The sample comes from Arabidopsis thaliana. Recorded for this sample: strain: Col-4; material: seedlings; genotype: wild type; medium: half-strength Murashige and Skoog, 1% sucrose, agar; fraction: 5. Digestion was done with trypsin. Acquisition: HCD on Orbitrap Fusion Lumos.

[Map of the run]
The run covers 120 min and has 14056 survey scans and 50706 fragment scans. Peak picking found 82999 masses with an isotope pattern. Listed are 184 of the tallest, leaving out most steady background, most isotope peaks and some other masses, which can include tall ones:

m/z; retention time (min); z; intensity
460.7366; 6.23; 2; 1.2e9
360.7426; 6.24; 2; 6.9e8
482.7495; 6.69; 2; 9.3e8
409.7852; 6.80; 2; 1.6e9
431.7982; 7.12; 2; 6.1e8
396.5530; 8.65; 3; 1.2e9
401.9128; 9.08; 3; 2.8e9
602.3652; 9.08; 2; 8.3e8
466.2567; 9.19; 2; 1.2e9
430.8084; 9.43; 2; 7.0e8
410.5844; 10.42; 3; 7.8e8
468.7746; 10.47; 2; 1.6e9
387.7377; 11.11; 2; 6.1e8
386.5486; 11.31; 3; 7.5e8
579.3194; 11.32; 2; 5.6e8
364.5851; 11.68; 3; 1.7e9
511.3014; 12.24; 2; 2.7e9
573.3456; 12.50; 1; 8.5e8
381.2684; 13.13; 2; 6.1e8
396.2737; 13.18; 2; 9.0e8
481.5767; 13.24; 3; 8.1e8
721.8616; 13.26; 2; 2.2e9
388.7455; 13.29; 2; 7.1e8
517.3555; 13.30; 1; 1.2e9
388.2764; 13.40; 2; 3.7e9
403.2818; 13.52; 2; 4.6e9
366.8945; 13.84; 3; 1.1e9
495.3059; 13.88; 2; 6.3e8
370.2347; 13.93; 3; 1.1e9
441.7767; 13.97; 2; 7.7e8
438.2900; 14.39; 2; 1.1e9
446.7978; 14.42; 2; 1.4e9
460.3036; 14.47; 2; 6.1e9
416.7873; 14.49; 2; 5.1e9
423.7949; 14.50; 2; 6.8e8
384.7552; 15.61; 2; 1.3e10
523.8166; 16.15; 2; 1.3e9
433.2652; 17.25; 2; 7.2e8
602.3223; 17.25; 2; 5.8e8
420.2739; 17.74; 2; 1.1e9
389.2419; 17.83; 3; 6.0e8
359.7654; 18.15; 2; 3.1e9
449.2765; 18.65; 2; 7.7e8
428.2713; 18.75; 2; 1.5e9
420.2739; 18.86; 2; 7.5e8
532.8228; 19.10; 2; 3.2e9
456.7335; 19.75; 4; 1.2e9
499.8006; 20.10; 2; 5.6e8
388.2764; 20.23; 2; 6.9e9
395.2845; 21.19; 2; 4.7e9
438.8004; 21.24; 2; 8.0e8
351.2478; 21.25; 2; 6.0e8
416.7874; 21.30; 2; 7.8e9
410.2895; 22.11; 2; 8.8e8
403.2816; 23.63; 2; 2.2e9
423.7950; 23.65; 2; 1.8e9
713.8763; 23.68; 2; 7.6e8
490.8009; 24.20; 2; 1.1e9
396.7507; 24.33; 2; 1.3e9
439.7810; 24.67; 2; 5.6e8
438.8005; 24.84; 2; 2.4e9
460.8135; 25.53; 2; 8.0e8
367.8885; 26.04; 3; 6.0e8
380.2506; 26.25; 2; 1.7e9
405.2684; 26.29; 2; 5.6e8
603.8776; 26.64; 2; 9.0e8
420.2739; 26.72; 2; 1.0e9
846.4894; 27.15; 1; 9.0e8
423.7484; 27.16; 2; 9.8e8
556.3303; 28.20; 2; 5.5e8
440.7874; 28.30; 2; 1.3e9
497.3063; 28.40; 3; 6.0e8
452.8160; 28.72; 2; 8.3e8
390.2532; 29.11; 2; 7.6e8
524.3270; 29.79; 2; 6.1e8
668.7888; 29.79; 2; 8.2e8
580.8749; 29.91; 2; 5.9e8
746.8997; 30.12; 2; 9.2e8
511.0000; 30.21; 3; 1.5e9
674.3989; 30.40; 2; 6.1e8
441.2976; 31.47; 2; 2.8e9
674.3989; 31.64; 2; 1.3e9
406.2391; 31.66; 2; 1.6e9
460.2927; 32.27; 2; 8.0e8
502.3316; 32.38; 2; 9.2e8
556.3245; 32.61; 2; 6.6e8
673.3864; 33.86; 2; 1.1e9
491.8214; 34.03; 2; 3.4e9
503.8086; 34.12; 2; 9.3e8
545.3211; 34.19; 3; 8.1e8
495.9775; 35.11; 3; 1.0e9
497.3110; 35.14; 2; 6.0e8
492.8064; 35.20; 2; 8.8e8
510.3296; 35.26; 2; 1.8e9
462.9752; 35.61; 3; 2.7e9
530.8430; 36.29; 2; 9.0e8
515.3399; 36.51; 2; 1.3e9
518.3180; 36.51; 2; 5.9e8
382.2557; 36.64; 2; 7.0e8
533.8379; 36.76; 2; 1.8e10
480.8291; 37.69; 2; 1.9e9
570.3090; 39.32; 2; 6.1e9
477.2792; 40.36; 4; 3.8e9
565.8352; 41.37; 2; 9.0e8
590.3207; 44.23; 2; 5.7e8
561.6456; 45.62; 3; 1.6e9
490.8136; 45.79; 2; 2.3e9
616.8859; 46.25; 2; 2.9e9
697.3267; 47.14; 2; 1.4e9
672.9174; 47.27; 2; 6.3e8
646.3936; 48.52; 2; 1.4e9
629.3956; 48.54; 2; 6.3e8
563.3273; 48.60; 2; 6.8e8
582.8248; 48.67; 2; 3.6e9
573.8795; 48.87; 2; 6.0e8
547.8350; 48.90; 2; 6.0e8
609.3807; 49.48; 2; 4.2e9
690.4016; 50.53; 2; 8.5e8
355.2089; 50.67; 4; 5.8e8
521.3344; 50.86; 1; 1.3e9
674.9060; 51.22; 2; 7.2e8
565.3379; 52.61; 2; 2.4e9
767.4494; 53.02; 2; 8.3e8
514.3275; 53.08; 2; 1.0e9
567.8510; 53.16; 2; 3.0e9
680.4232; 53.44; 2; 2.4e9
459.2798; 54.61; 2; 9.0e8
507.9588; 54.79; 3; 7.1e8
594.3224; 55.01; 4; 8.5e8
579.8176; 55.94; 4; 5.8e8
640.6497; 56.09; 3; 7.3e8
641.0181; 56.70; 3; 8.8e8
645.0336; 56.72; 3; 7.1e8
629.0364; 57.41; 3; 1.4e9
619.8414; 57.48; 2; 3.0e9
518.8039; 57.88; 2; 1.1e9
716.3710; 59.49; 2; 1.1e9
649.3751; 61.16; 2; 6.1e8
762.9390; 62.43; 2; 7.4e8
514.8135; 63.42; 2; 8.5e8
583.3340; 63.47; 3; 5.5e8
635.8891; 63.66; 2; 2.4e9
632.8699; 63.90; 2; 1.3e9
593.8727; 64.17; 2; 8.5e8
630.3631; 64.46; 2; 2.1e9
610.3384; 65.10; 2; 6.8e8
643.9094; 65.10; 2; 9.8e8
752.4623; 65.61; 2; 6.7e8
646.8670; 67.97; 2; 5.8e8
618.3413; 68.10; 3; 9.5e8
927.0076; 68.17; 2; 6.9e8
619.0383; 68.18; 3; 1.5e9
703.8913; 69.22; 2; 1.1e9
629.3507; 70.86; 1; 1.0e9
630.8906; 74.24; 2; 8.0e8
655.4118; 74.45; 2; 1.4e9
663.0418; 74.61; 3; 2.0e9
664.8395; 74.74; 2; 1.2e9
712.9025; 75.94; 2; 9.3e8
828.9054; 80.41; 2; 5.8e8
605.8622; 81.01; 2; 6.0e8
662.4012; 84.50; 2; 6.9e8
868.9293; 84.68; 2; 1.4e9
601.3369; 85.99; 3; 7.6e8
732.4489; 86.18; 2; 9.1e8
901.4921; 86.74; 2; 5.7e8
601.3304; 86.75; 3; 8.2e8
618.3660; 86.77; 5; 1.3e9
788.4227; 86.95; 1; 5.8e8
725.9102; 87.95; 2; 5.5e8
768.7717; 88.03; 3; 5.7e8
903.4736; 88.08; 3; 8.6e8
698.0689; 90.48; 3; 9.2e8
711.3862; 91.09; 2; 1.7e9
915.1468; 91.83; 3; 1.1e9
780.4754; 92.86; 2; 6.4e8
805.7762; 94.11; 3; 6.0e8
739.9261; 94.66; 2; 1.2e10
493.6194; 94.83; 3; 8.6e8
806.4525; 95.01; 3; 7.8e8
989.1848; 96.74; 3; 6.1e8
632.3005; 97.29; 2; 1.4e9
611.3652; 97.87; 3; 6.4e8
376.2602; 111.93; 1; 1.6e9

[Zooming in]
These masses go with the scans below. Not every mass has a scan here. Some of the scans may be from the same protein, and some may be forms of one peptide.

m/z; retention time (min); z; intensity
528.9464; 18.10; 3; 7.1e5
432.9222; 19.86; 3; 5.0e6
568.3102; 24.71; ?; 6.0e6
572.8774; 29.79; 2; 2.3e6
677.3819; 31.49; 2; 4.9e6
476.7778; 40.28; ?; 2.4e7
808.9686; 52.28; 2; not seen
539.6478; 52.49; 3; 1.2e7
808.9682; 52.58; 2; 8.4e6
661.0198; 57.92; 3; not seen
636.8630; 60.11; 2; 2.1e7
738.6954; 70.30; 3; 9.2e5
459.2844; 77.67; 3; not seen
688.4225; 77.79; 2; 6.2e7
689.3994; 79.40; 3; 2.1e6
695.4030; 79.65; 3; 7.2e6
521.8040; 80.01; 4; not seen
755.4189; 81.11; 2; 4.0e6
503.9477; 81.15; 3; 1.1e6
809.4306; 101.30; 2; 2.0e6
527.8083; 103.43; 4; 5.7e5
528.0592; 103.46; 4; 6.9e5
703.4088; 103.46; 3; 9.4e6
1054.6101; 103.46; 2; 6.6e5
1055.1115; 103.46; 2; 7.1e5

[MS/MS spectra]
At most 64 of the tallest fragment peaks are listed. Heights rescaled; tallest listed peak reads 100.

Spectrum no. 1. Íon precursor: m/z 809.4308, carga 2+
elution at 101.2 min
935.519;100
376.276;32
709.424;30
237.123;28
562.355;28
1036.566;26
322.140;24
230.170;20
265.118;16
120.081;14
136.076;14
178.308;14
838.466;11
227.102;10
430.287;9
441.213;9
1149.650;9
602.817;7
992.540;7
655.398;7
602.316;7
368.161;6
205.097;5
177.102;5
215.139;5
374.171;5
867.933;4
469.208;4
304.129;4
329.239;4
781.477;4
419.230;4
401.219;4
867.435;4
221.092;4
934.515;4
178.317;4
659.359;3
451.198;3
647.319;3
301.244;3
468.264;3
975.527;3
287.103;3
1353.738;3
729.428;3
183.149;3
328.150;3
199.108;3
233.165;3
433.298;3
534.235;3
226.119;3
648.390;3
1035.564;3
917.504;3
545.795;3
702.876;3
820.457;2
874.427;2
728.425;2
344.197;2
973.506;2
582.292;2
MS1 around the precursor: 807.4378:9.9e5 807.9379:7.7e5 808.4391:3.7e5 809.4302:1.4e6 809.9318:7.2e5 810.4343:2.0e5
Ions assigned:
y1 376.276
y2 562.355
y3 709.424
y4 838.466
y5 935.519
y5++ 468.264
y6 1036.566
y7 1149.650
y9 1353.738
b2 265.118
b3 322.140
b4 469.208
b5 582.292
y4-H2O 820.457
y5-H2O 917.504
b3-H2O 304.129
b4-H2O 451.198
a2 237.123
a4 441.213
internal GF-CO 177.102
internal TP 199.108
internal GF 205.097
internal LT 215.139
internal YG 221.092
internal PE 227.102
internal TPE 328.150
internal YGF 368.161
internal PEF 374.171
internal GFLT 419.230
F immonium 120.081
Y immonium 136.076
intact tag 230.170
Best hit: TYGFLTPEFWK[TMT6plex] 99%
Protein: Small ribosomal subunit protein uS5x (RPS2C, P49688) (or a close relative)

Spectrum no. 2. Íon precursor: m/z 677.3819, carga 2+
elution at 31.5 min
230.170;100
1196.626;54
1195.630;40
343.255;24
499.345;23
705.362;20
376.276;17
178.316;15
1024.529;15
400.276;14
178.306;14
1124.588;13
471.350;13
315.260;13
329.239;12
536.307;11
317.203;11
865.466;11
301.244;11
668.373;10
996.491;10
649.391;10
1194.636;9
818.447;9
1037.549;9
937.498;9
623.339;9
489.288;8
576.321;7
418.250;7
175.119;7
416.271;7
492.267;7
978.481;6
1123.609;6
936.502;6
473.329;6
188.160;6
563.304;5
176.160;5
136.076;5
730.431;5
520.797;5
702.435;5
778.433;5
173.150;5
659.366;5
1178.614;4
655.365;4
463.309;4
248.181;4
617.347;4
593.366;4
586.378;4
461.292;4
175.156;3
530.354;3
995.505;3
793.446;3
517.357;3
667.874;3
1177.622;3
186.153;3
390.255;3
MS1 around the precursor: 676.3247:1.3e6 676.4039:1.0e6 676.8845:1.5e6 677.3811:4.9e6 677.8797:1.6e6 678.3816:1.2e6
Ions assigned:
y1 376.276
y2 536.307
y3 649.391
y4 778.433
y5 865.466
y6 936.502
y7 1037.549
b1 317.203
b2 418.250
b3 489.288
b4 576.321
b5 705.362
b6 818.447
b7 978.481
a2 390.255
a3 461.292
precursor-H2O++ 668.373
intact tag 230.170
Best hit: [TMT6plex]-STASELC[Carbamidomethyl]K[TMT6plex] 90%
Protein: NAD(P)-binding Rossmann-fold superfamily protein (At4g03140, F4JI53)
Probably mixed in: [TMT6plex]-VSGSGIC[Carbamidomethyl]SK[TMT6plex]/2 at m/z 676.89, with b2 416.271, y2 463.309, b5 617.347, y3 623.339, b6 730.431, y5 793.446, y7 937.498, y8 1024.529

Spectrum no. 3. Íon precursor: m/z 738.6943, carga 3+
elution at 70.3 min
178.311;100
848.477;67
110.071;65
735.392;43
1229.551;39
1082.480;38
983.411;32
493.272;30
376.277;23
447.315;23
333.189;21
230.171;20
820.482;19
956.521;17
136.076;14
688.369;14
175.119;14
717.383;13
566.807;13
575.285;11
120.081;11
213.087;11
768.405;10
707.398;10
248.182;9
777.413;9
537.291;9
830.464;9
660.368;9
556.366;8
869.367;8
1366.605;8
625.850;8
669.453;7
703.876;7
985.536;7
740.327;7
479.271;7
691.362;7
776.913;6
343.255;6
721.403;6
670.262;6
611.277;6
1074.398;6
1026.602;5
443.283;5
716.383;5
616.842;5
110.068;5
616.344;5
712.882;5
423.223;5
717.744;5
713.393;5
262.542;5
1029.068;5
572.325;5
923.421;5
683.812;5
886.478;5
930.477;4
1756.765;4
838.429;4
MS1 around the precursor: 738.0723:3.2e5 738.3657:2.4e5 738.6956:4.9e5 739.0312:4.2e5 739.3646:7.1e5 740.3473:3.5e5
Ions assigned:
y1 175.119
y3 333.189
y5 611.277
y6 740.327
y7 869.367
y8 983.411
y9 1082.480
y10 1229.551
y11 1366.605
y11++ 683.812
b3 537.291
b5 735.392
b6 848.477
b7 985.536
b7++ 493.272
b8++ 566.807
b9++ 616.344
b5-H2O 717.383
b6-H2O 830.464
a5 707.398
a6 820.482
H immonium 110.071
F immonium 120.081
Y immonium 136.076
intact tag 230.171
b9++ 13C 616.842
Best hit: [TMT6plex]-YSGPTIHFVNEEYDTGR 99%
Protein: Phosphoribosylglycinamide formyltransferase, chloroplastic (PUR3, P52422)

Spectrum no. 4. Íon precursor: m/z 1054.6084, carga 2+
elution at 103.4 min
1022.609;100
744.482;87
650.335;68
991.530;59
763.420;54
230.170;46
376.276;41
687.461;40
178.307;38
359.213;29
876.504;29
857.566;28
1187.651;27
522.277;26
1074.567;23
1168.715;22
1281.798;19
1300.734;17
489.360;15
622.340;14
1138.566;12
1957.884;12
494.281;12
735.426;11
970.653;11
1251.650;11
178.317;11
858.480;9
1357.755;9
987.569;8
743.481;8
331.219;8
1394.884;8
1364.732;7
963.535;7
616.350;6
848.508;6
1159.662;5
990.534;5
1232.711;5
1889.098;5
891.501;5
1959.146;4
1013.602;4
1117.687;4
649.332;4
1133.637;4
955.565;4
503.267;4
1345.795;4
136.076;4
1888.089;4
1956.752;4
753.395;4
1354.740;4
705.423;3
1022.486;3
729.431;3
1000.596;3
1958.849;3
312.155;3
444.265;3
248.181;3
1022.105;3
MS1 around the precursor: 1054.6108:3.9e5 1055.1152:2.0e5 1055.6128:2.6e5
Ions assigned:
y1 376.276
y2 489.360
y4 687.461
y5 744.482
y6 857.566
y7 970.653
y8 1117.687
y9 1232.711
y10 1345.795
b1 359.213
b2 522.277
b3 650.335
b4 763.420
b5 876.504
b6 991.530
b7 1138.566
b8 1251.650
b9 1364.732
y9-CH4SO 1168.715
y10-CH4SO 1281.798
y11-CH4SO 1394.884
b7-CH4SO 1074.567
b8-CH4SO 1187.651
b9-CH4SO 1300.734
b10-CH4SO 1357.755
a1 331.219
a2 494.281
a3 622.340
a4 735.426
a5 848.508
a6 963.535
precursor-CH4SO++ 1022.609
Y immonium 136.076
intact tag 230.170
Best hit: [TMT6plex]-EYQIIDM[Oxidation]LIGPTLK[TMT6plex] 99%
Protein: Small ribosomal subunit protein uS5x (RPS2C, P49688)

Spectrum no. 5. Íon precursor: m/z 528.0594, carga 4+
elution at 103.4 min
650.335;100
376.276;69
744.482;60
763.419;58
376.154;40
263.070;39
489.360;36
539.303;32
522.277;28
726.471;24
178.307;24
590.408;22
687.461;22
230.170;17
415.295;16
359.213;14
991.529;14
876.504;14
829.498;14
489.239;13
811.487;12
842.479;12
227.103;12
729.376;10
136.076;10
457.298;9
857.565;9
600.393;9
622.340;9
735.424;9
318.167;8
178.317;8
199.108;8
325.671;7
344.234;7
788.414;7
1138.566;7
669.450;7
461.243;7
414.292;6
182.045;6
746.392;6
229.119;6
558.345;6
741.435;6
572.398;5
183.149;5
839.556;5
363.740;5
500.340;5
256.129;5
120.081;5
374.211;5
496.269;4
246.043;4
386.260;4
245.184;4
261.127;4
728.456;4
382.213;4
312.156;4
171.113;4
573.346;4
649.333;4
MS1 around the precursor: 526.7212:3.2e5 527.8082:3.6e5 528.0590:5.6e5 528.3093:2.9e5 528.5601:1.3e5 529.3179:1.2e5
Ions assigned:
y1 376.276
y2 489.360
y2++ 245.184
y3 590.408
y4 687.461
y4++ 344.234
y5 744.482
y6 857.565
b1 359.213
b2 522.277
b3 650.335
b4 763.419
b5 876.504
b6 991.529
b7 1138.566
y3-H2O 572.398
y4-H2O 669.450
y5-H2O 726.471
y5-H2O++ 363.740
y6-H2O 839.556
b4-NH3 746.392
a3 622.340
a4 735.424
internal IG 171.113
internal PT 199.108
internal ID 229.119
internal GPT 256.129
internal M[Oxidation]L 261.127
internal DM[Oxidation] 263.070
internal M[Oxidation]LI 374.211
internal IDM[Oxidation] 376.154
internal IIDM[Oxidation] 489.239
Y immonium 136.076
intact tag 230.170
Best hit: [TMT6plex]-EYQIIDM[Oxidation]LIGPTLK[TMT6plex] with an M+1 precursor 99%
Protein: Small ribosomal subunit protein uS5x (RPS2C, P49688)

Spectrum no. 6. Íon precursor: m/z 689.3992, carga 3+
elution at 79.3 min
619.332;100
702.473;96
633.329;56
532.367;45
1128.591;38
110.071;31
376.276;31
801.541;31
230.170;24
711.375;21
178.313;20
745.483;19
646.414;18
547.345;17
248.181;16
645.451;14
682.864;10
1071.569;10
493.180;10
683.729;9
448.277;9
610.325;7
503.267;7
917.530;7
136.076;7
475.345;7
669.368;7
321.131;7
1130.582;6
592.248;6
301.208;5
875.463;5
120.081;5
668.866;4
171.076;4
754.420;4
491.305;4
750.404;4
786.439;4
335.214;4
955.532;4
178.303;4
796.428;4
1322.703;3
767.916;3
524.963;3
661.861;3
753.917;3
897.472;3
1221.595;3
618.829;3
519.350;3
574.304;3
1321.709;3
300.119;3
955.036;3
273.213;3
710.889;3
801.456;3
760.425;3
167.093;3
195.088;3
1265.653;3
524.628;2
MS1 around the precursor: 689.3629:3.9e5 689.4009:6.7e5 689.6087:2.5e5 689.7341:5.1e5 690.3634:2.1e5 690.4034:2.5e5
Ions assigned:
y1 376.276
y2 475.345
y3 532.367
y4 645.451
y5 702.473
y6 801.541
y12 1321.709
y13++ 710.889
y14++ 760.425
b1 301.208
b2 448.277
b3 547.345
b4 646.414
b5 745.483
b7 917.530
b9 1071.569
b10 1128.591
b11 1265.653
b11++ 633.329
b12++ 682.864
b13++ 711.375
b14++ 767.916
b15++ 796.428
a1 273.213
a3 519.350
precursor-NH3+++ 683.729
internal GH-CO 167.093
internal GH 195.088
H immonium 110.071
F immonium 120.081
intact tag 230.170
y12 13C 1322.703
Best hit: [TMT6plex]-AFVVVGDGN[Ammonia-loss]GHVGLGVK[TMT6plex] 75%; alternatively another sequence or form 25%
Protein: Small ribosomal subunit protein uS5x (RPS2C, P49688) (or a close relative), if the peptide is right

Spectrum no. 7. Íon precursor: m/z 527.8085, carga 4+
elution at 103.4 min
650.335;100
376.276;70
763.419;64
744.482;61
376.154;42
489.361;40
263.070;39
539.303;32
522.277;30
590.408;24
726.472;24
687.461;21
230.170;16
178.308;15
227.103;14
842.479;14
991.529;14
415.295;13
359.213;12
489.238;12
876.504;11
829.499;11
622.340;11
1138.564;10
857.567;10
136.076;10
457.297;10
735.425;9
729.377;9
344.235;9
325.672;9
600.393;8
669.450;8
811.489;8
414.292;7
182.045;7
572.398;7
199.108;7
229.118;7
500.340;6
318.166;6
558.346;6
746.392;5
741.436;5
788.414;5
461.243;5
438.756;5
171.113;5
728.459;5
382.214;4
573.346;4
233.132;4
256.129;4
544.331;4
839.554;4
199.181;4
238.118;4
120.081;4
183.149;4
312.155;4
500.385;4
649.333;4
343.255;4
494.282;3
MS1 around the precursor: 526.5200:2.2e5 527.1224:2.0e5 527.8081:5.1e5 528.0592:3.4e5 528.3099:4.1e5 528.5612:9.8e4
The same neutral mass as scan 4, at another charge and at about the same time. Shared peaks include that scan's b5, b6, b7, y1, y2, y4, y5 and y6.
Ions assigned:
y1 376.276
y2 489.361
y3 590.408
y4 687.461
y4++ 344.235
y5 744.482
y6 857.567
b1 359.213
b2 522.277
b3 650.335
b4 763.419
b5 876.504
b6 991.529
b7 1138.564
y3-H2O 572.398
y4-H2O 669.450
y5-H2O 726.472
y6-H2O 839.554
b4-NH3 746.392
a2 494.282
a3 622.340
a4 735.425
internal IG 171.113
internal PT 199.108
internal ID 229.118
internal GPT-H2O 238.118
internal GPT 256.129
internal DM[Oxidation] 263.070
internal IDM[Oxidation] 376.154
internal IIDM[Oxidation] 489.238
Y immonium 136.076
intact tag 230.170
Best hit: [TMT6plex]-EYQIIDM[Oxidation]LIGPTLK[TMT6plex] 99%
Protein: Small ribosomal subunit protein uS5x (RPS2C, P49688)

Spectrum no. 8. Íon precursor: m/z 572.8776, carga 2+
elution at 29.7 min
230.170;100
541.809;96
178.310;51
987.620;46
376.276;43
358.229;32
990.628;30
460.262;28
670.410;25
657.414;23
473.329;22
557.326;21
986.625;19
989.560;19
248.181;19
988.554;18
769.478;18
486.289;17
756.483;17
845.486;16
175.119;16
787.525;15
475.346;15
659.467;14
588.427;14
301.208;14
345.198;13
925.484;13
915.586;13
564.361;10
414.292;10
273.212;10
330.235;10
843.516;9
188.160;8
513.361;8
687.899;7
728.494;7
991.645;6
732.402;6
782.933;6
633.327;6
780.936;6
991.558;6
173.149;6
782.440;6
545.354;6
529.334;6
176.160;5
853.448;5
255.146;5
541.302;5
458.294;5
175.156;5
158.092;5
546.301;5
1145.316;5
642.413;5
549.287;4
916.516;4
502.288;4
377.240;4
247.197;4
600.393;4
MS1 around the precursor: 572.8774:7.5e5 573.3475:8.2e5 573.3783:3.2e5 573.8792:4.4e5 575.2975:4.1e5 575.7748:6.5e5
Ions assigned:
y1 376.276
y2 475.346
y3 588.427
y4 659.467
y4++ 330.235
y5 787.525
b1 301.208
b2 358.229
b3 486.289
b4 557.326
b5 670.410
b6 769.478
a1 273.212
a3 458.294
a4 529.334
a5 642.413
precursor-NH3++ 564.361
intact tag 230.170
Best hit: [TMT6plex]-AGQALVK[TMT6plex] 20%; alternatively [TMT6plex]-AGQAVLK[TMT6plex] 15%; alternatively another sequence or form 65%
The order of two neighbouring residues is in doubt.
Probably mixed in: [TMT6plex]-ALVSGVSQR/2 at m/z 573.35, with y1 175.119, b2 414.292, b3 513.361, y5 546.301, b4 600.393, b5 657.414, y7 732.402, b6 756.483, b7 843.516, y8 845.486

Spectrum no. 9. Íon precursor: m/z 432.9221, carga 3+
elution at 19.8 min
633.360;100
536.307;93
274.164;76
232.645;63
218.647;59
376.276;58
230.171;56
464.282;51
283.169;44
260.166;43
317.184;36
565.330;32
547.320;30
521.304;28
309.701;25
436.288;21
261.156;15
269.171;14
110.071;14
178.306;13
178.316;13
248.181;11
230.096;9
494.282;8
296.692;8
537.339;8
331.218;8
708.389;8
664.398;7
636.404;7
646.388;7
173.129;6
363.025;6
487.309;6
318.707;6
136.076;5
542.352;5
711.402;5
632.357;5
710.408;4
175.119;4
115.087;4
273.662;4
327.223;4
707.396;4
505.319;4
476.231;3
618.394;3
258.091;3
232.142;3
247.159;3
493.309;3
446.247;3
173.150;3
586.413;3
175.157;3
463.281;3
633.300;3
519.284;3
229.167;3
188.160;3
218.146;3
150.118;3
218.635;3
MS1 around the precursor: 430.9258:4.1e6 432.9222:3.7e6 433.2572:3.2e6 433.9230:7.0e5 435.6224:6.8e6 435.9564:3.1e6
Ions assigned:
y1 376.276
y2 536.307
y3 633.360
y3++ 317.184
b1 327.223
b2 464.282
b2++ 232.645
b3 565.330
b3++ 283.169
b4 664.398
y2-NH3 519.284
b3-H2O 547.320
b3-H2O++ 274.164
b4-H2O 646.388
a2 436.288
a3 537.339
a4 636.404
internal PC[Carbamidomethyl]-CO 230.096
internal PC[Carbamidomethyl] 258.091
H immonium 110.071
intact tag 230.171
Best hit: [TMT6plex]-PHTVPC[Carbamidomethyl]K[TMT6plex] 95%
Protein: Small ribosomal subunit protein uS5x (RPS2C, P49688) (or a close relative)

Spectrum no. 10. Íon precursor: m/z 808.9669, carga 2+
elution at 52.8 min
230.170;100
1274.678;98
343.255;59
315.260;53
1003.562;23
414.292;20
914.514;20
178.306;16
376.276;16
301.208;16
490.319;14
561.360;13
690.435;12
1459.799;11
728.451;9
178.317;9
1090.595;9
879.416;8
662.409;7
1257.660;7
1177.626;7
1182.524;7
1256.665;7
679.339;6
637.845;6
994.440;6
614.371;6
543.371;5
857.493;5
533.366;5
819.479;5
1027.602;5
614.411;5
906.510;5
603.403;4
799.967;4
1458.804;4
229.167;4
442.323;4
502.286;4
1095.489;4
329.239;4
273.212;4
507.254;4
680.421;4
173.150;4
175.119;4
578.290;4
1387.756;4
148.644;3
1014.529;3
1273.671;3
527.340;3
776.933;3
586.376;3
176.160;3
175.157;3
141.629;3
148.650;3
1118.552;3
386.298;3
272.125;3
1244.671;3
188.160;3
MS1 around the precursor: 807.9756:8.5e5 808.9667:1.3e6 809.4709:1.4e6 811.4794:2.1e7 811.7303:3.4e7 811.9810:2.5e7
Ions assigned:
y1 376.276
y2 490.319
y3 603.403
y4 690.435
y5 819.479
y6 906.510
y7 1003.562
y7++ 502.286
y8 1090.595
y9 1177.626
y10 1274.678
y10++ 637.845
b1 343.255
b3 527.340
b4 614.371
b8 1014.529
y3-NH3 586.376
y10-H2O 1256.665
y10-NH3 1257.660
a1 315.260
precursor-H2O++ 799.967
internal PSS 272.125
intact tag 230.170
Best hit: [TMT6plex]-IPSSPSESLNK[TMT6plex] 99%
Protein: Early nodulin-like protein 13 (ENODL13, Q8LC95)

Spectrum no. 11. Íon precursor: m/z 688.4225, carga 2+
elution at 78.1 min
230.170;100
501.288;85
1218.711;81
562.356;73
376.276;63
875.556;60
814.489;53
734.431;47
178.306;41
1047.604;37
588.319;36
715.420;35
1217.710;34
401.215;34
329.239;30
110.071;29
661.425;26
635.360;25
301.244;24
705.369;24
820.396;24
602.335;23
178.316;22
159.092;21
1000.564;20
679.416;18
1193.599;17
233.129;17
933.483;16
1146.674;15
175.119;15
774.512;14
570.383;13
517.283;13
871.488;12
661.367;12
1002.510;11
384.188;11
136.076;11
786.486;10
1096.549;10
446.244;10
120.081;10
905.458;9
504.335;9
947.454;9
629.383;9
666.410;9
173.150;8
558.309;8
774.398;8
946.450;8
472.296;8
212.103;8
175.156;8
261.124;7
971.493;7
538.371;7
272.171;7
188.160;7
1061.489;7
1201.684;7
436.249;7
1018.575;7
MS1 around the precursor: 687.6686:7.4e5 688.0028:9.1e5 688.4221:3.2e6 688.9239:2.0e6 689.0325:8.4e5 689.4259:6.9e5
Ions assigned:
y1 376.276
y2 562.356
y3 661.425
y4 774.512
y5 875.556
y7 1047.604
b1 329.239
b3 501.288
b4 602.335
b5 715.420
b6 814.489
b7 1000.564
a1 301.244
precursor-H2O++ 679.416
W immonium 159.092
intact tag 230.170
Best hit: [TMT6plex]-VGDTLVWK[TMT6plex] 99%
Protein: Early nodulin-like protein 13 (ENODL13, Q8LC95)
Probably mixed in: [TMT6plex]-DTAAWGDNPNEFIPER/3 at m/z 687.67, with y1 175.119, y3 401.215, b2 446.244, b3 517.283, b4 588.319, y5 661.367, b5 774.398, b7 946.450

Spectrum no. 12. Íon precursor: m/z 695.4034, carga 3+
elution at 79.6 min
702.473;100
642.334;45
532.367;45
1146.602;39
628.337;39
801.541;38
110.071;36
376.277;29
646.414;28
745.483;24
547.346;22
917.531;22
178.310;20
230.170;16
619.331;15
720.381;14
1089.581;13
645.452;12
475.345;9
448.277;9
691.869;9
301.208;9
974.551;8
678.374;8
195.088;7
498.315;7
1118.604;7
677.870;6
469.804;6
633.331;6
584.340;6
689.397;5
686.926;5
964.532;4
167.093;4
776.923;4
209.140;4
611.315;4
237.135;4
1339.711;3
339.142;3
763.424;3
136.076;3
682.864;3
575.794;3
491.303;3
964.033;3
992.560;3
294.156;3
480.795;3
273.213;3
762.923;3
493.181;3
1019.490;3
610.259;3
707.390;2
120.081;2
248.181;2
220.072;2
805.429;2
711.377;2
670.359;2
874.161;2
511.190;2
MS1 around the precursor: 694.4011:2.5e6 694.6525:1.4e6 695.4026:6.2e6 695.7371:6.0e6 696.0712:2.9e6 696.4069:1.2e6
Ions assigned:
y1 376.277
y2 475.345
y3 532.367
y4 645.452
y5 702.473
y6 801.541
y7++ 469.804
y8++ 498.315
y10++ 584.340
y12 1339.711
y12++ 670.359
b1 301.208
b2 448.277
b3 547.346
b4 646.414
b5 745.483
b7 917.531
b8 974.551
b9 1089.581
b10 1146.602
b11++ 642.334
b12++ 691.869
b13++ 720.381
b14++ 776.923
b15++ 805.429
b11-H2O++ 633.331
b12-H2O++ 682.864
b13-H2O++ 711.377
a1 273.213
a10 1118.604
precursor-H2O+++ 689.397
internal GH-CO 167.093
internal GH 195.088
internal HV-CO 209.140
internal HV 237.135
internal GHV 294.156
H immonium 110.071
F immonium 120.081
intact tag 230.170
Best hit: [TMT6plex]-AFVVVGDGN[Deamidated]GHVGLGVK[TMT6plex] 99%
Protein: Small ribosomal subunit protein uS5x (RPS2C, P49688) (or a close relative)

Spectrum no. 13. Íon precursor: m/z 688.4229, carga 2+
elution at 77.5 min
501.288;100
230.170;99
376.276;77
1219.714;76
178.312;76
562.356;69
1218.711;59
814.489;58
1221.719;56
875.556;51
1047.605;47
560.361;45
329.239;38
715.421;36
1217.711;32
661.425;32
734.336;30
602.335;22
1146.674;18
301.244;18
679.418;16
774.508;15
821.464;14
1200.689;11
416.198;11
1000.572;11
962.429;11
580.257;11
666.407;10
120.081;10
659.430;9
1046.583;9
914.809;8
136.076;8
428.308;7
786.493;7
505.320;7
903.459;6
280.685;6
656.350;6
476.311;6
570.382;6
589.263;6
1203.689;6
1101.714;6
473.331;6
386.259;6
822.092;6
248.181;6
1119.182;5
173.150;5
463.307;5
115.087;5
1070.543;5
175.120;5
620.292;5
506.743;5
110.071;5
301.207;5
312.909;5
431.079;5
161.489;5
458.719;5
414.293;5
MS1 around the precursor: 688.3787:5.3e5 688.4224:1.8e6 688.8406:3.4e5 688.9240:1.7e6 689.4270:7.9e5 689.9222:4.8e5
The same precursor as scan 11. Shared peaks include scan 11's b6, b7, y1, y2, y3, y4, y5 and y7.
Ions assigned:
y1 376.276
y2 562.356
y3 661.425
y4 774.508
y5 875.556
y7 1047.605
b1 329.239
b2 386.259
b3 501.288
b4 602.335
b5 715.421
b6 814.489
b7 1000.572
a1 301.244
a6 786.493
precursor-H2O++ 679.418
intact tag 230.170
Best hit: [TMT6plex]-VGDTLVWK[TMT6plex] 99%
Protein: Early nodulin-like protein 13 (ENODL13, Q8LC95)

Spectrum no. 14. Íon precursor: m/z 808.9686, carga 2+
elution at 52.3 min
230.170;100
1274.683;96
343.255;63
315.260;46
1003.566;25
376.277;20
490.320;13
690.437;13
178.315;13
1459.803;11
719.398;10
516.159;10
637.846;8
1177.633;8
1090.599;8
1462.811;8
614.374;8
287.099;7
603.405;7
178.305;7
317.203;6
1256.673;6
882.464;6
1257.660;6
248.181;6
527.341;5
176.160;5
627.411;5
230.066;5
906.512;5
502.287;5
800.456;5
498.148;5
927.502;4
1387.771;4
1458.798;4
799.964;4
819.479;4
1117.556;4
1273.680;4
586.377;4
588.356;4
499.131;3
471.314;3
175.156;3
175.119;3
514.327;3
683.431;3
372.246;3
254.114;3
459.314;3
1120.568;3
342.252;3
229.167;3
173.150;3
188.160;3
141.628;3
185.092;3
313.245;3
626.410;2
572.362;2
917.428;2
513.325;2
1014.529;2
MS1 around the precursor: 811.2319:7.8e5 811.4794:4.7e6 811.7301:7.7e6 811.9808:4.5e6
The same precursor as scan 10. Shared peaks include scan 10's y5, y6, y7, y7++, y8, y9, y10 and y10++.
Ions assigned:
y1 376.277
y2 490.320
y3 603.405
y4 690.437
y5 819.479
y6 906.512
y7 1003.566
y7++ 502.287
y8 1090.599
y9 1177.633
y10 1274.683
y10++ 637.846
b1 343.255
b3 527.341
b4 614.374
b7 927.502
b8 1014.529
y3-NH3 586.377
y10-H2O 1256.673
y10-NH3 1257.660
a1 315.260
precursor-H2O++ 799.964
precursor-NH3++ 800.456
internal PS 185.092
intact tag 230.170
Best hit: [TMT6plex]-IPSSPSESLNK[TMT6plex] 99%
Protein: Early nodulin-like protein 13 (ENODL13, Q8LC95)

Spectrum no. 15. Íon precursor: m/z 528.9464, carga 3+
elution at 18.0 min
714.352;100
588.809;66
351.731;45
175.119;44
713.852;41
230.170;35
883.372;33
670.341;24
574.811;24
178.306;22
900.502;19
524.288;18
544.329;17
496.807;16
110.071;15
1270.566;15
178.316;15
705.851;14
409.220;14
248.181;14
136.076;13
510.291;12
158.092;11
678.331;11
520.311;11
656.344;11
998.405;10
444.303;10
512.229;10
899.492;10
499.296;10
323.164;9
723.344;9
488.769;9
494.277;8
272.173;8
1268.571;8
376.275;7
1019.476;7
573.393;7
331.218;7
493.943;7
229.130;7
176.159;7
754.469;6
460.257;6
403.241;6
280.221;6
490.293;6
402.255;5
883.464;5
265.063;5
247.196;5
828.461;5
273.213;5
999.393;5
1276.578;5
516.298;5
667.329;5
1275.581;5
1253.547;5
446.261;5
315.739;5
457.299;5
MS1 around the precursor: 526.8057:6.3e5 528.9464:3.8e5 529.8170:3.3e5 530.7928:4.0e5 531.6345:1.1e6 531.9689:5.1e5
Ions assigned:
y1 175.119
y3 409.220
y7 723.344
y8 883.372
y9 998.405
b2++ 351.731
b4++ 460.257
b5++ 488.769
b6++ 524.288
b7++ 588.809
b8++ 670.341
y1-NH3 158.092
y2-NH3 229.130
Y immonium 136.076
intact tag 230.170
Best hit: [TMT6plex]-K[TMT6plex]DC[Carbamidomethyl]GGAEYAR 99%
Protein: Phosphoribosylglycinamide formyltransferase, chloroplastic (PUR3, P52422)

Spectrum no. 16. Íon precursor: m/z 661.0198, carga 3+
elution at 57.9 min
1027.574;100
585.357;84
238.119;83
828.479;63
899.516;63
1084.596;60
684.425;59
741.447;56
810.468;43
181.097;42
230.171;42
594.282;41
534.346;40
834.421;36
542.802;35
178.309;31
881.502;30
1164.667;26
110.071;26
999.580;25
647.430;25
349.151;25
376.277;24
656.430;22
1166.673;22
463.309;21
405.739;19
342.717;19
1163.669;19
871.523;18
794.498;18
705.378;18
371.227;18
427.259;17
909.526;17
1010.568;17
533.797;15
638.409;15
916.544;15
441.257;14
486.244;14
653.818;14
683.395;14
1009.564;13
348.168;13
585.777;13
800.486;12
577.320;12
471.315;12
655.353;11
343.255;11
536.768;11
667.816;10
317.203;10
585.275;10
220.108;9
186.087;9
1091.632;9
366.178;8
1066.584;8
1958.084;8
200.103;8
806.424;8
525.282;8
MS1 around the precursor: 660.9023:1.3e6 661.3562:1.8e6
Ions assigned:
y1 376.277
y2 463.309
y3 534.346
y4 647.430
y5 794.498
y6 909.526
y7 1010.568
b1 317.203
b3 577.320
b4 705.378
b5 834.421
b6++ 486.244
b7++ 536.768
b8++ 594.282
b9++ 667.816
b8-H2O++ 585.275
a5 806.424
H immonium 110.071
intact tag 230.171
b8-H2O++ 13C 585.777
Best hit: [TMT6plex]-SPYQEHTDFLASK[TMT6plex] 99%
Protein: Small ribosomal subunit protein uS5x (RPS2C, P49688)

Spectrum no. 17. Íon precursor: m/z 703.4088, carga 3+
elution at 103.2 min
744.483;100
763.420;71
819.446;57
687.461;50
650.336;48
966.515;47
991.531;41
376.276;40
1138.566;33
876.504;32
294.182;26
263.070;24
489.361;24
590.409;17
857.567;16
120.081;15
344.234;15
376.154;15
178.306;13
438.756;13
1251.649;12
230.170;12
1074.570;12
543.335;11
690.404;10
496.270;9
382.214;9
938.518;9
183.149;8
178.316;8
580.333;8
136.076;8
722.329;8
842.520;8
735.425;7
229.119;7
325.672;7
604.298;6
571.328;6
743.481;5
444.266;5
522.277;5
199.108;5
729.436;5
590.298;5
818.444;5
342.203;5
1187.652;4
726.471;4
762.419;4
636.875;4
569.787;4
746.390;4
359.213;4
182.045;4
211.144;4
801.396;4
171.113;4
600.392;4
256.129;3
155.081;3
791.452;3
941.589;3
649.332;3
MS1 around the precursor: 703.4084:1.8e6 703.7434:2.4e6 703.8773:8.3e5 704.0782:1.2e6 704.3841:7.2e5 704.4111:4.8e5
Same neutral mass as scan 7, at another charge and at about the same time. The peaks in common include scan 7's b7, y1, y2, y3, y4, y4++, y5 and y6.
Ions assigned:
y1 376.276
y2 489.361
y3 590.409
y4 687.461
y4++ 344.234
y5 744.483
y6 857.567
b1 359.213
b2 522.277
b3 650.336
b4 763.420
b5 876.504
b6 991.531
b7 1138.566
b8 1251.649
y5-H2O 726.471
b4-NH3 746.390
b7-CH4SO 1074.570
b8-CH4SO 1187.652
a4 735.425
internal GP 155.081
internal IG 171.113
internal PT 199.108
internal ID 229.119
internal GPT 256.129
internal DM[Oxidation] 263.070
internal IID 342.203
internal IDM[Oxidation] 376.154
Y immonium 136.076
intact tag 230.170
Best hit: [TMT6plex]-EYQIIDM[Oxidation]LIGPTLK[TMT6plex] 99%
Protein: Small ribosomal subunit protein uS5x (RPS2C, P49688)

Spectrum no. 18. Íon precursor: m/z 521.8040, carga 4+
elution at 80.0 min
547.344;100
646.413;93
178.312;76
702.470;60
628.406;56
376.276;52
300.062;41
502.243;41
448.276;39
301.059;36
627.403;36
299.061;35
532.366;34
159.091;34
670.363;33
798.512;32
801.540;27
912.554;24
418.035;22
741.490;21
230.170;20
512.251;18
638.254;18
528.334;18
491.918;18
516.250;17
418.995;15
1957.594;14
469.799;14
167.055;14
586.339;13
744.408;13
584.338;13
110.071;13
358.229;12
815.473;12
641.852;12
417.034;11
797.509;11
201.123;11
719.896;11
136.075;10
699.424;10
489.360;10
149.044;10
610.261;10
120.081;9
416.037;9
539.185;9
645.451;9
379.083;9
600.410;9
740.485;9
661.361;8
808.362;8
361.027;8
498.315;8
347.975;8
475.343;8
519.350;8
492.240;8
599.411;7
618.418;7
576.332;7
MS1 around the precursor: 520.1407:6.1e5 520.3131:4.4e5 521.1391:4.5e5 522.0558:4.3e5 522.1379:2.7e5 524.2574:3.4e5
The same neutral mass as scan 12, in a different charge state and at about the same time. Shared peaks include that scan's y3, y4, y5, y6, y7++, y8++, y10++ and y12++.
Ions assigned:
y1 376.276
y2 475.343
y3 532.366
y4 645.451
y5 702.470
y6 801.540
y7++ 469.799
y8++ 498.315
y10++ 584.338
y11++ 641.852
y12++ 670.363
y13++ 719.896
b2 448.276
b3 547.344
b4 646.413
y12-H2O++ 661.361
b4-H2O 628.406
a3 519.350
a4 618.418
H immonium 110.071
F immonium 120.081
intact tag 230.170
Best hit: [TMT6plex]-AFVVVGDGN[Deamidated]GHVGLGVK[TMT6plex] 95%
Protein: Small ribosomal subunit protein uS5x (RPS2C, P49688) (or a close relative)

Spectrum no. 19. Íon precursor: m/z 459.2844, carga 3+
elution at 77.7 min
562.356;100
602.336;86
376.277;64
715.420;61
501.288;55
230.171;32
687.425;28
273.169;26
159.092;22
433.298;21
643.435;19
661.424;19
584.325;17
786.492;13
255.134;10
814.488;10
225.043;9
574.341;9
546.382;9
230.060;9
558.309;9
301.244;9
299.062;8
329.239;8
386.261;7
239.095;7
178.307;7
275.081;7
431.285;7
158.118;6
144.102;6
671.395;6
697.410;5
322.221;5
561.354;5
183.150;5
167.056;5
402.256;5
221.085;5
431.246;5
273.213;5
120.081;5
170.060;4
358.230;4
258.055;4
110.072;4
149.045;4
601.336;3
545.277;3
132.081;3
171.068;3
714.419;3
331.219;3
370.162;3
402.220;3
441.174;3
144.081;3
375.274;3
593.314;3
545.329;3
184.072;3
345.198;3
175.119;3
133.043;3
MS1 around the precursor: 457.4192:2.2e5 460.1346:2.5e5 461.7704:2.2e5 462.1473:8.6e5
Same neutral mass as scan 13, at another charge and at about the same time. Shared peaks include that scan's b2, b3, b4, b5, b6, y1, y2 and y3.
Ions assigned:
y1 376.277
y2 562.356
y3 661.424
y3++ 331.219
b1 329.239
b2 386.261
b3 501.288
b4 602.336
b5 715.420
b6 814.488
y2-NH3 545.329
y2-NH3++ 273.169
b4-H2O 584.325
b5-H2O 697.410
a1 301.244
a4 574.341
a5 687.425
a6 786.492
W immonium 159.092
intact tag 230.171
Best hit: [TMT6plex]-VGDTLVWK[TMT6plex] 99%
Protein: Early nodulin-like protein 13 (ENODL13, Q8LC95)

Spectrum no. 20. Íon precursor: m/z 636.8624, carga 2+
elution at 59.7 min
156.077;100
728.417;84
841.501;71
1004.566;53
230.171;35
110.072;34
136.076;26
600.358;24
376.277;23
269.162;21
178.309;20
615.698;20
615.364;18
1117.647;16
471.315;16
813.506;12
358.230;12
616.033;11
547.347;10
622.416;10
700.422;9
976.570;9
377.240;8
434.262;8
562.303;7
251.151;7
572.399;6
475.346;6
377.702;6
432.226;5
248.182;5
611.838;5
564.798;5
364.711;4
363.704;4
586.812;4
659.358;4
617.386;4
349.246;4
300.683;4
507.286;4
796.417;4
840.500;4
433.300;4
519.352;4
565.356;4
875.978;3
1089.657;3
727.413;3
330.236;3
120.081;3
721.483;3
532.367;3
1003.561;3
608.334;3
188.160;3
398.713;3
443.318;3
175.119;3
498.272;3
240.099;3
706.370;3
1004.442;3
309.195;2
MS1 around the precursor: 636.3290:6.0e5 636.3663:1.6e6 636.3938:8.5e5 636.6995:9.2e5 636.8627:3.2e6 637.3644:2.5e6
Ions assigned:
y1 156.077
y2 269.162
y3 432.226
b1 358.230
b2 471.315
b3 600.358
b4 728.417
b5 841.501
b6 1004.566
b7 1117.647
y2-H2O 251.151
a1 330.236
a2 443.318
a4 700.422
a5 813.506
a6 976.570
a7 1089.657
H immonium 110.072
Y immonium 136.076
intact tag 230.171
Best hit: [TMT6plex]-QIEQIYLH 99%
Protein: Small ribosomal subunit protein uS5x (RPS2C, P49688)

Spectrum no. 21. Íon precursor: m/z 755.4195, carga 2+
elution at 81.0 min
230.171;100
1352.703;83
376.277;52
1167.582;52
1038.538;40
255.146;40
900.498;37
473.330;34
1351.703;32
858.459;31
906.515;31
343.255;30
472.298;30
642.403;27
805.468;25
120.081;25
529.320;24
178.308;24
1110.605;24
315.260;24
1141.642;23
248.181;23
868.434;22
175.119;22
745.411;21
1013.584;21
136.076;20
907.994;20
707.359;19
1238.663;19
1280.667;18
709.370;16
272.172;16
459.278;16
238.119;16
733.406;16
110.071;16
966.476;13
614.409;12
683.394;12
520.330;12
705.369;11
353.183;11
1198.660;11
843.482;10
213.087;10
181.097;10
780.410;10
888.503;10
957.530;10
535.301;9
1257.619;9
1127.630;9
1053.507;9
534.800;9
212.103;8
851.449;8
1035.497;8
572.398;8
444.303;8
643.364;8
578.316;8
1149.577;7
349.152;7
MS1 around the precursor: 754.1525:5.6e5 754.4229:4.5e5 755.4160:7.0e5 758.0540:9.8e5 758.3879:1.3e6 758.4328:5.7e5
Ions assigned:
y1 175.119
y2 272.172
y6 705.369
y7 868.434
y9 1038.538
y10 1167.582
b1 343.255
b2 472.298
b3 529.320
b4 642.403
b5 805.468
b6 906.515
b8 1110.605
b9 1238.663
y2-NH3 255.146
y10-H2O 1149.577
b6-H2O 888.503
a1 315.260
a2 444.303
a4 614.409
F immonium 120.081
Y immonium 136.076
intact tag 230.171
Best hit: [TMT6plex]-LEGIYTFGQPR 99%
Protein: hypothetical protein (AT9943_LOCUS3214, A0A7G2E0W2)

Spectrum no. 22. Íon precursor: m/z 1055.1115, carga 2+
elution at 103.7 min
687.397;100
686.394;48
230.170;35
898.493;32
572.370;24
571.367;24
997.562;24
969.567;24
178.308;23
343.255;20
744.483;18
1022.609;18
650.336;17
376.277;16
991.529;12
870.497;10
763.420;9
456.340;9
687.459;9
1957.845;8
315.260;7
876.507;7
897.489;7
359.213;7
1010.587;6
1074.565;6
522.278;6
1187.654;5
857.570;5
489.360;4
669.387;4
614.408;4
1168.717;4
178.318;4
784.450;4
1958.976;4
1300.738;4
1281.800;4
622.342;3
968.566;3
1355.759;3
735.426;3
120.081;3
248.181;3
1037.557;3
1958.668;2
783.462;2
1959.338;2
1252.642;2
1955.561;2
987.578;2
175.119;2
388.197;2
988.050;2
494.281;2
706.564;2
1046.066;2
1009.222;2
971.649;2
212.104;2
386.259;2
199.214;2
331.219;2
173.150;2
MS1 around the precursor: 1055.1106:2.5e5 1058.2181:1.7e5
Ions assigned:
y1 376.277
y2 489.360
y4 687.459
y5 744.483
y6 857.570
b1 359.213
b2 522.278
b3 650.336
b4 763.420
b5 876.507
b6 991.529
y9-CH4SO 1168.717
y10-CH4SO 1281.800
b7-CH4SO 1074.565
b8-CH4SO 1187.654
b9-CH4SO 1300.738
a1 331.219
a2 494.281
a3 622.342
a4 735.426
precursor-CH4SO++ 1022.609
intact tag 230.170
Best hit: [TMT6plex]-EYQIIDM[Oxidation]LIGPTLK[TMT6plex] with an M+1 precursor 99%
Protein: Small ribosomal subunit protein uS5x (RPS2C, P49688)

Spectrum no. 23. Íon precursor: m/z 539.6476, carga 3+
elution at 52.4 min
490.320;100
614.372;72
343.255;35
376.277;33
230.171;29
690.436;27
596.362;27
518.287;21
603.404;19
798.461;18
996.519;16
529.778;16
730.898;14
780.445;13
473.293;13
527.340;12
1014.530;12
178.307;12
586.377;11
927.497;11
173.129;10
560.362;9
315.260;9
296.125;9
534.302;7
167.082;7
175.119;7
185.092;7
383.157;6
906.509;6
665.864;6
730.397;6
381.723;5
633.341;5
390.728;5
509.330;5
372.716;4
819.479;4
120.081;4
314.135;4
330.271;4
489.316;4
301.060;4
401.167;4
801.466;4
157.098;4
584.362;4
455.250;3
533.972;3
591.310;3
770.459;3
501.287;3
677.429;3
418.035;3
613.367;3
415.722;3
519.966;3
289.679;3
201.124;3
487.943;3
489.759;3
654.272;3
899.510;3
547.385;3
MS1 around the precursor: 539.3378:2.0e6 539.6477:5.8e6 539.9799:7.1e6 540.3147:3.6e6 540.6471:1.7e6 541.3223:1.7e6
The same neutral mass as scan 14, in a different charge state and at about the same time. Shared peaks include scan 14's b7, b8, y1, y2, y3, y4, y5 and y6.
Ions assigned:
y1 376.277
y2 490.320
y3 603.404
y4 690.436
y5 819.479
y6 906.509
b1 343.255
b3 527.340
b4 614.372
b6 798.461
b7 927.497
b8 1014.530
y2-NH3 473.293
y3-NH3 586.377
y5-H2O 801.466
b3-H2O 509.330
b4-H2O 596.362
b6-H2O 780.445
b8-H2O 996.519
a1 315.260
a6 770.459
a7 899.510
precursor-NH3+++ 533.972
internal PS-CO 157.098
internal PS-H2O 167.082
internal SL-CO 173.129
internal PS 185.092
internal SL 201.124
internal PSE-H2O 296.125
internal PSE 314.135
internal SPSE 401.167
intact tag 230.171
Best hit: [TMT6plex]-IPSSPSESLNK[TMT6plex] 99%
Protein: Early nodulin-like protein 13 (ENODL13, Q8LC95)

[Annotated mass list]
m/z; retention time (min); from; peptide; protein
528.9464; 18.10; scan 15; [TMT6plex]-K[TMT6plex]DC[Carbamidomethyl]GGAEYAR; PUR3
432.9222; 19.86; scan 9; [TMT6plex]-PHTVPC[Carbamidomethyl]K[TMT6plex]; RPS2C (or a close relative)
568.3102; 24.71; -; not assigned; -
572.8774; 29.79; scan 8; [TMT6plex]-AGQALVK[TMT6plex] (only a guess); -
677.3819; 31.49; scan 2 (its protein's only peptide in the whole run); [TMT6plex]-STASELC[Carbamidomethyl]K[TMT6plex]; NAD(P)-binding Rossmann-fold superfamily protein (F4JI53) (rests on one peptide)
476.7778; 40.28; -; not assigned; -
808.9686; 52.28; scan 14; [TMT6plex]-IPSSPSESLNK[TMT6plex]; ENODL13
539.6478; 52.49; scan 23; [TMT6plex]-IPSSPSESLNK[TMT6plex]; ENODL13
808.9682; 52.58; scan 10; [TMT6plex]-IPSSPSESLNK[TMT6plex]; ENODL13
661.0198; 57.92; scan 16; [TMT6plex]-SPYQEHTDFLASK[TMT6plex]; RPS2C
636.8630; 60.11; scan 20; [TMT6plex]-QIEQIYLH; RPS2C
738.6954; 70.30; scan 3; [TMT6plex]-YSGPTIHFVNEEYDTGR; PUR3
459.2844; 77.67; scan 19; [TMT6plex]-VGDTLVWK[TMT6plex]; ENODL13
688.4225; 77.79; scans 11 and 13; [TMT6plex]-VGDTLVWK[TMT6plex]; ENODL13
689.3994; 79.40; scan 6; [TMT6plex]-AFVVVGDGN[Ammonia-loss]GHVGLGVK[TMT6plex] (uncertain); RPS2C (or a close relative), if the peptide is right
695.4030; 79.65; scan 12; [TMT6plex]-AFVVVGDGN[Deamidated]GHVGLGVK[TMT6plex]; RPS2C (or a close relative)
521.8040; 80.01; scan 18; [TMT6plex]-AFVVVGDGN[Deamidated]GHVGLGVK[TMT6plex]; RPS2C (or a close relative)
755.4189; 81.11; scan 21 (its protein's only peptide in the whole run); [TMT6plex]-LEGIYTFGQPR; hypothetical protein (A0A7G2E0W2) (rests on one peptide)
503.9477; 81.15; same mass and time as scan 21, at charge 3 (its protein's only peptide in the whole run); [TMT6plex]-LEGIYTFGQPR; hypothetical protein (A0A7G2E0W2) (rests on one peptide)
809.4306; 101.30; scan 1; TYGFLTPEFWK[TMT6plex]; RPS2C (or a close relative)
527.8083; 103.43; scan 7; [TMT6plex]-EYQIIDM[Oxidation]LIGPTLK[TMT6plex]; RPS2C
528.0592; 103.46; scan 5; [TMT6plex]-EYQIIDM[Oxidation]LIGPTLK[TMT6plex] with an M+1 precursor; RPS2C
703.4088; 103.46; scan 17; [TMT6plex]-EYQIIDM[Oxidation]LIGPTLK[TMT6plex]; RPS2C
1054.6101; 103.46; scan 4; [TMT6plex]-EYQIIDM[Oxidation]LIGPTLK[TMT6plex]; RPS2C
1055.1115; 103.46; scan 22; [TMT6plex]-EYQIIDM[Oxidation]LIGPTLK[TMT6plex] with an M+1 precursor; RPS2C

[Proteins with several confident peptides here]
- Scans 1, 4, 5, 7, 9, 12, 16, 17, 18, 20 and 22: 6 peptides of Small ribosomal subunit protein uS5x (RPS2C, P49688). These scans cover residues 71-78, 84-97, 120-136, 171-177, 241-251 and 258-270 of its 285 residues. 3 of the peptides could also come from a close relative. Scan 6 may belong here too.
- Scans 3 and 15: 2 peptides of Phosphoribosylglycinamide formyltransferase, chloroplastic (PUR3, P52422). These scans cover residues 115-124 and 214-230 of its 292 residues.
- Scans 10, 11, 13, 14, 19 and 23: 2 peptides of Early nodulin-like protein 13 (ENODL13, Q8LC95). These scans cover residues 37-47 and 56-63 of its 186 residues.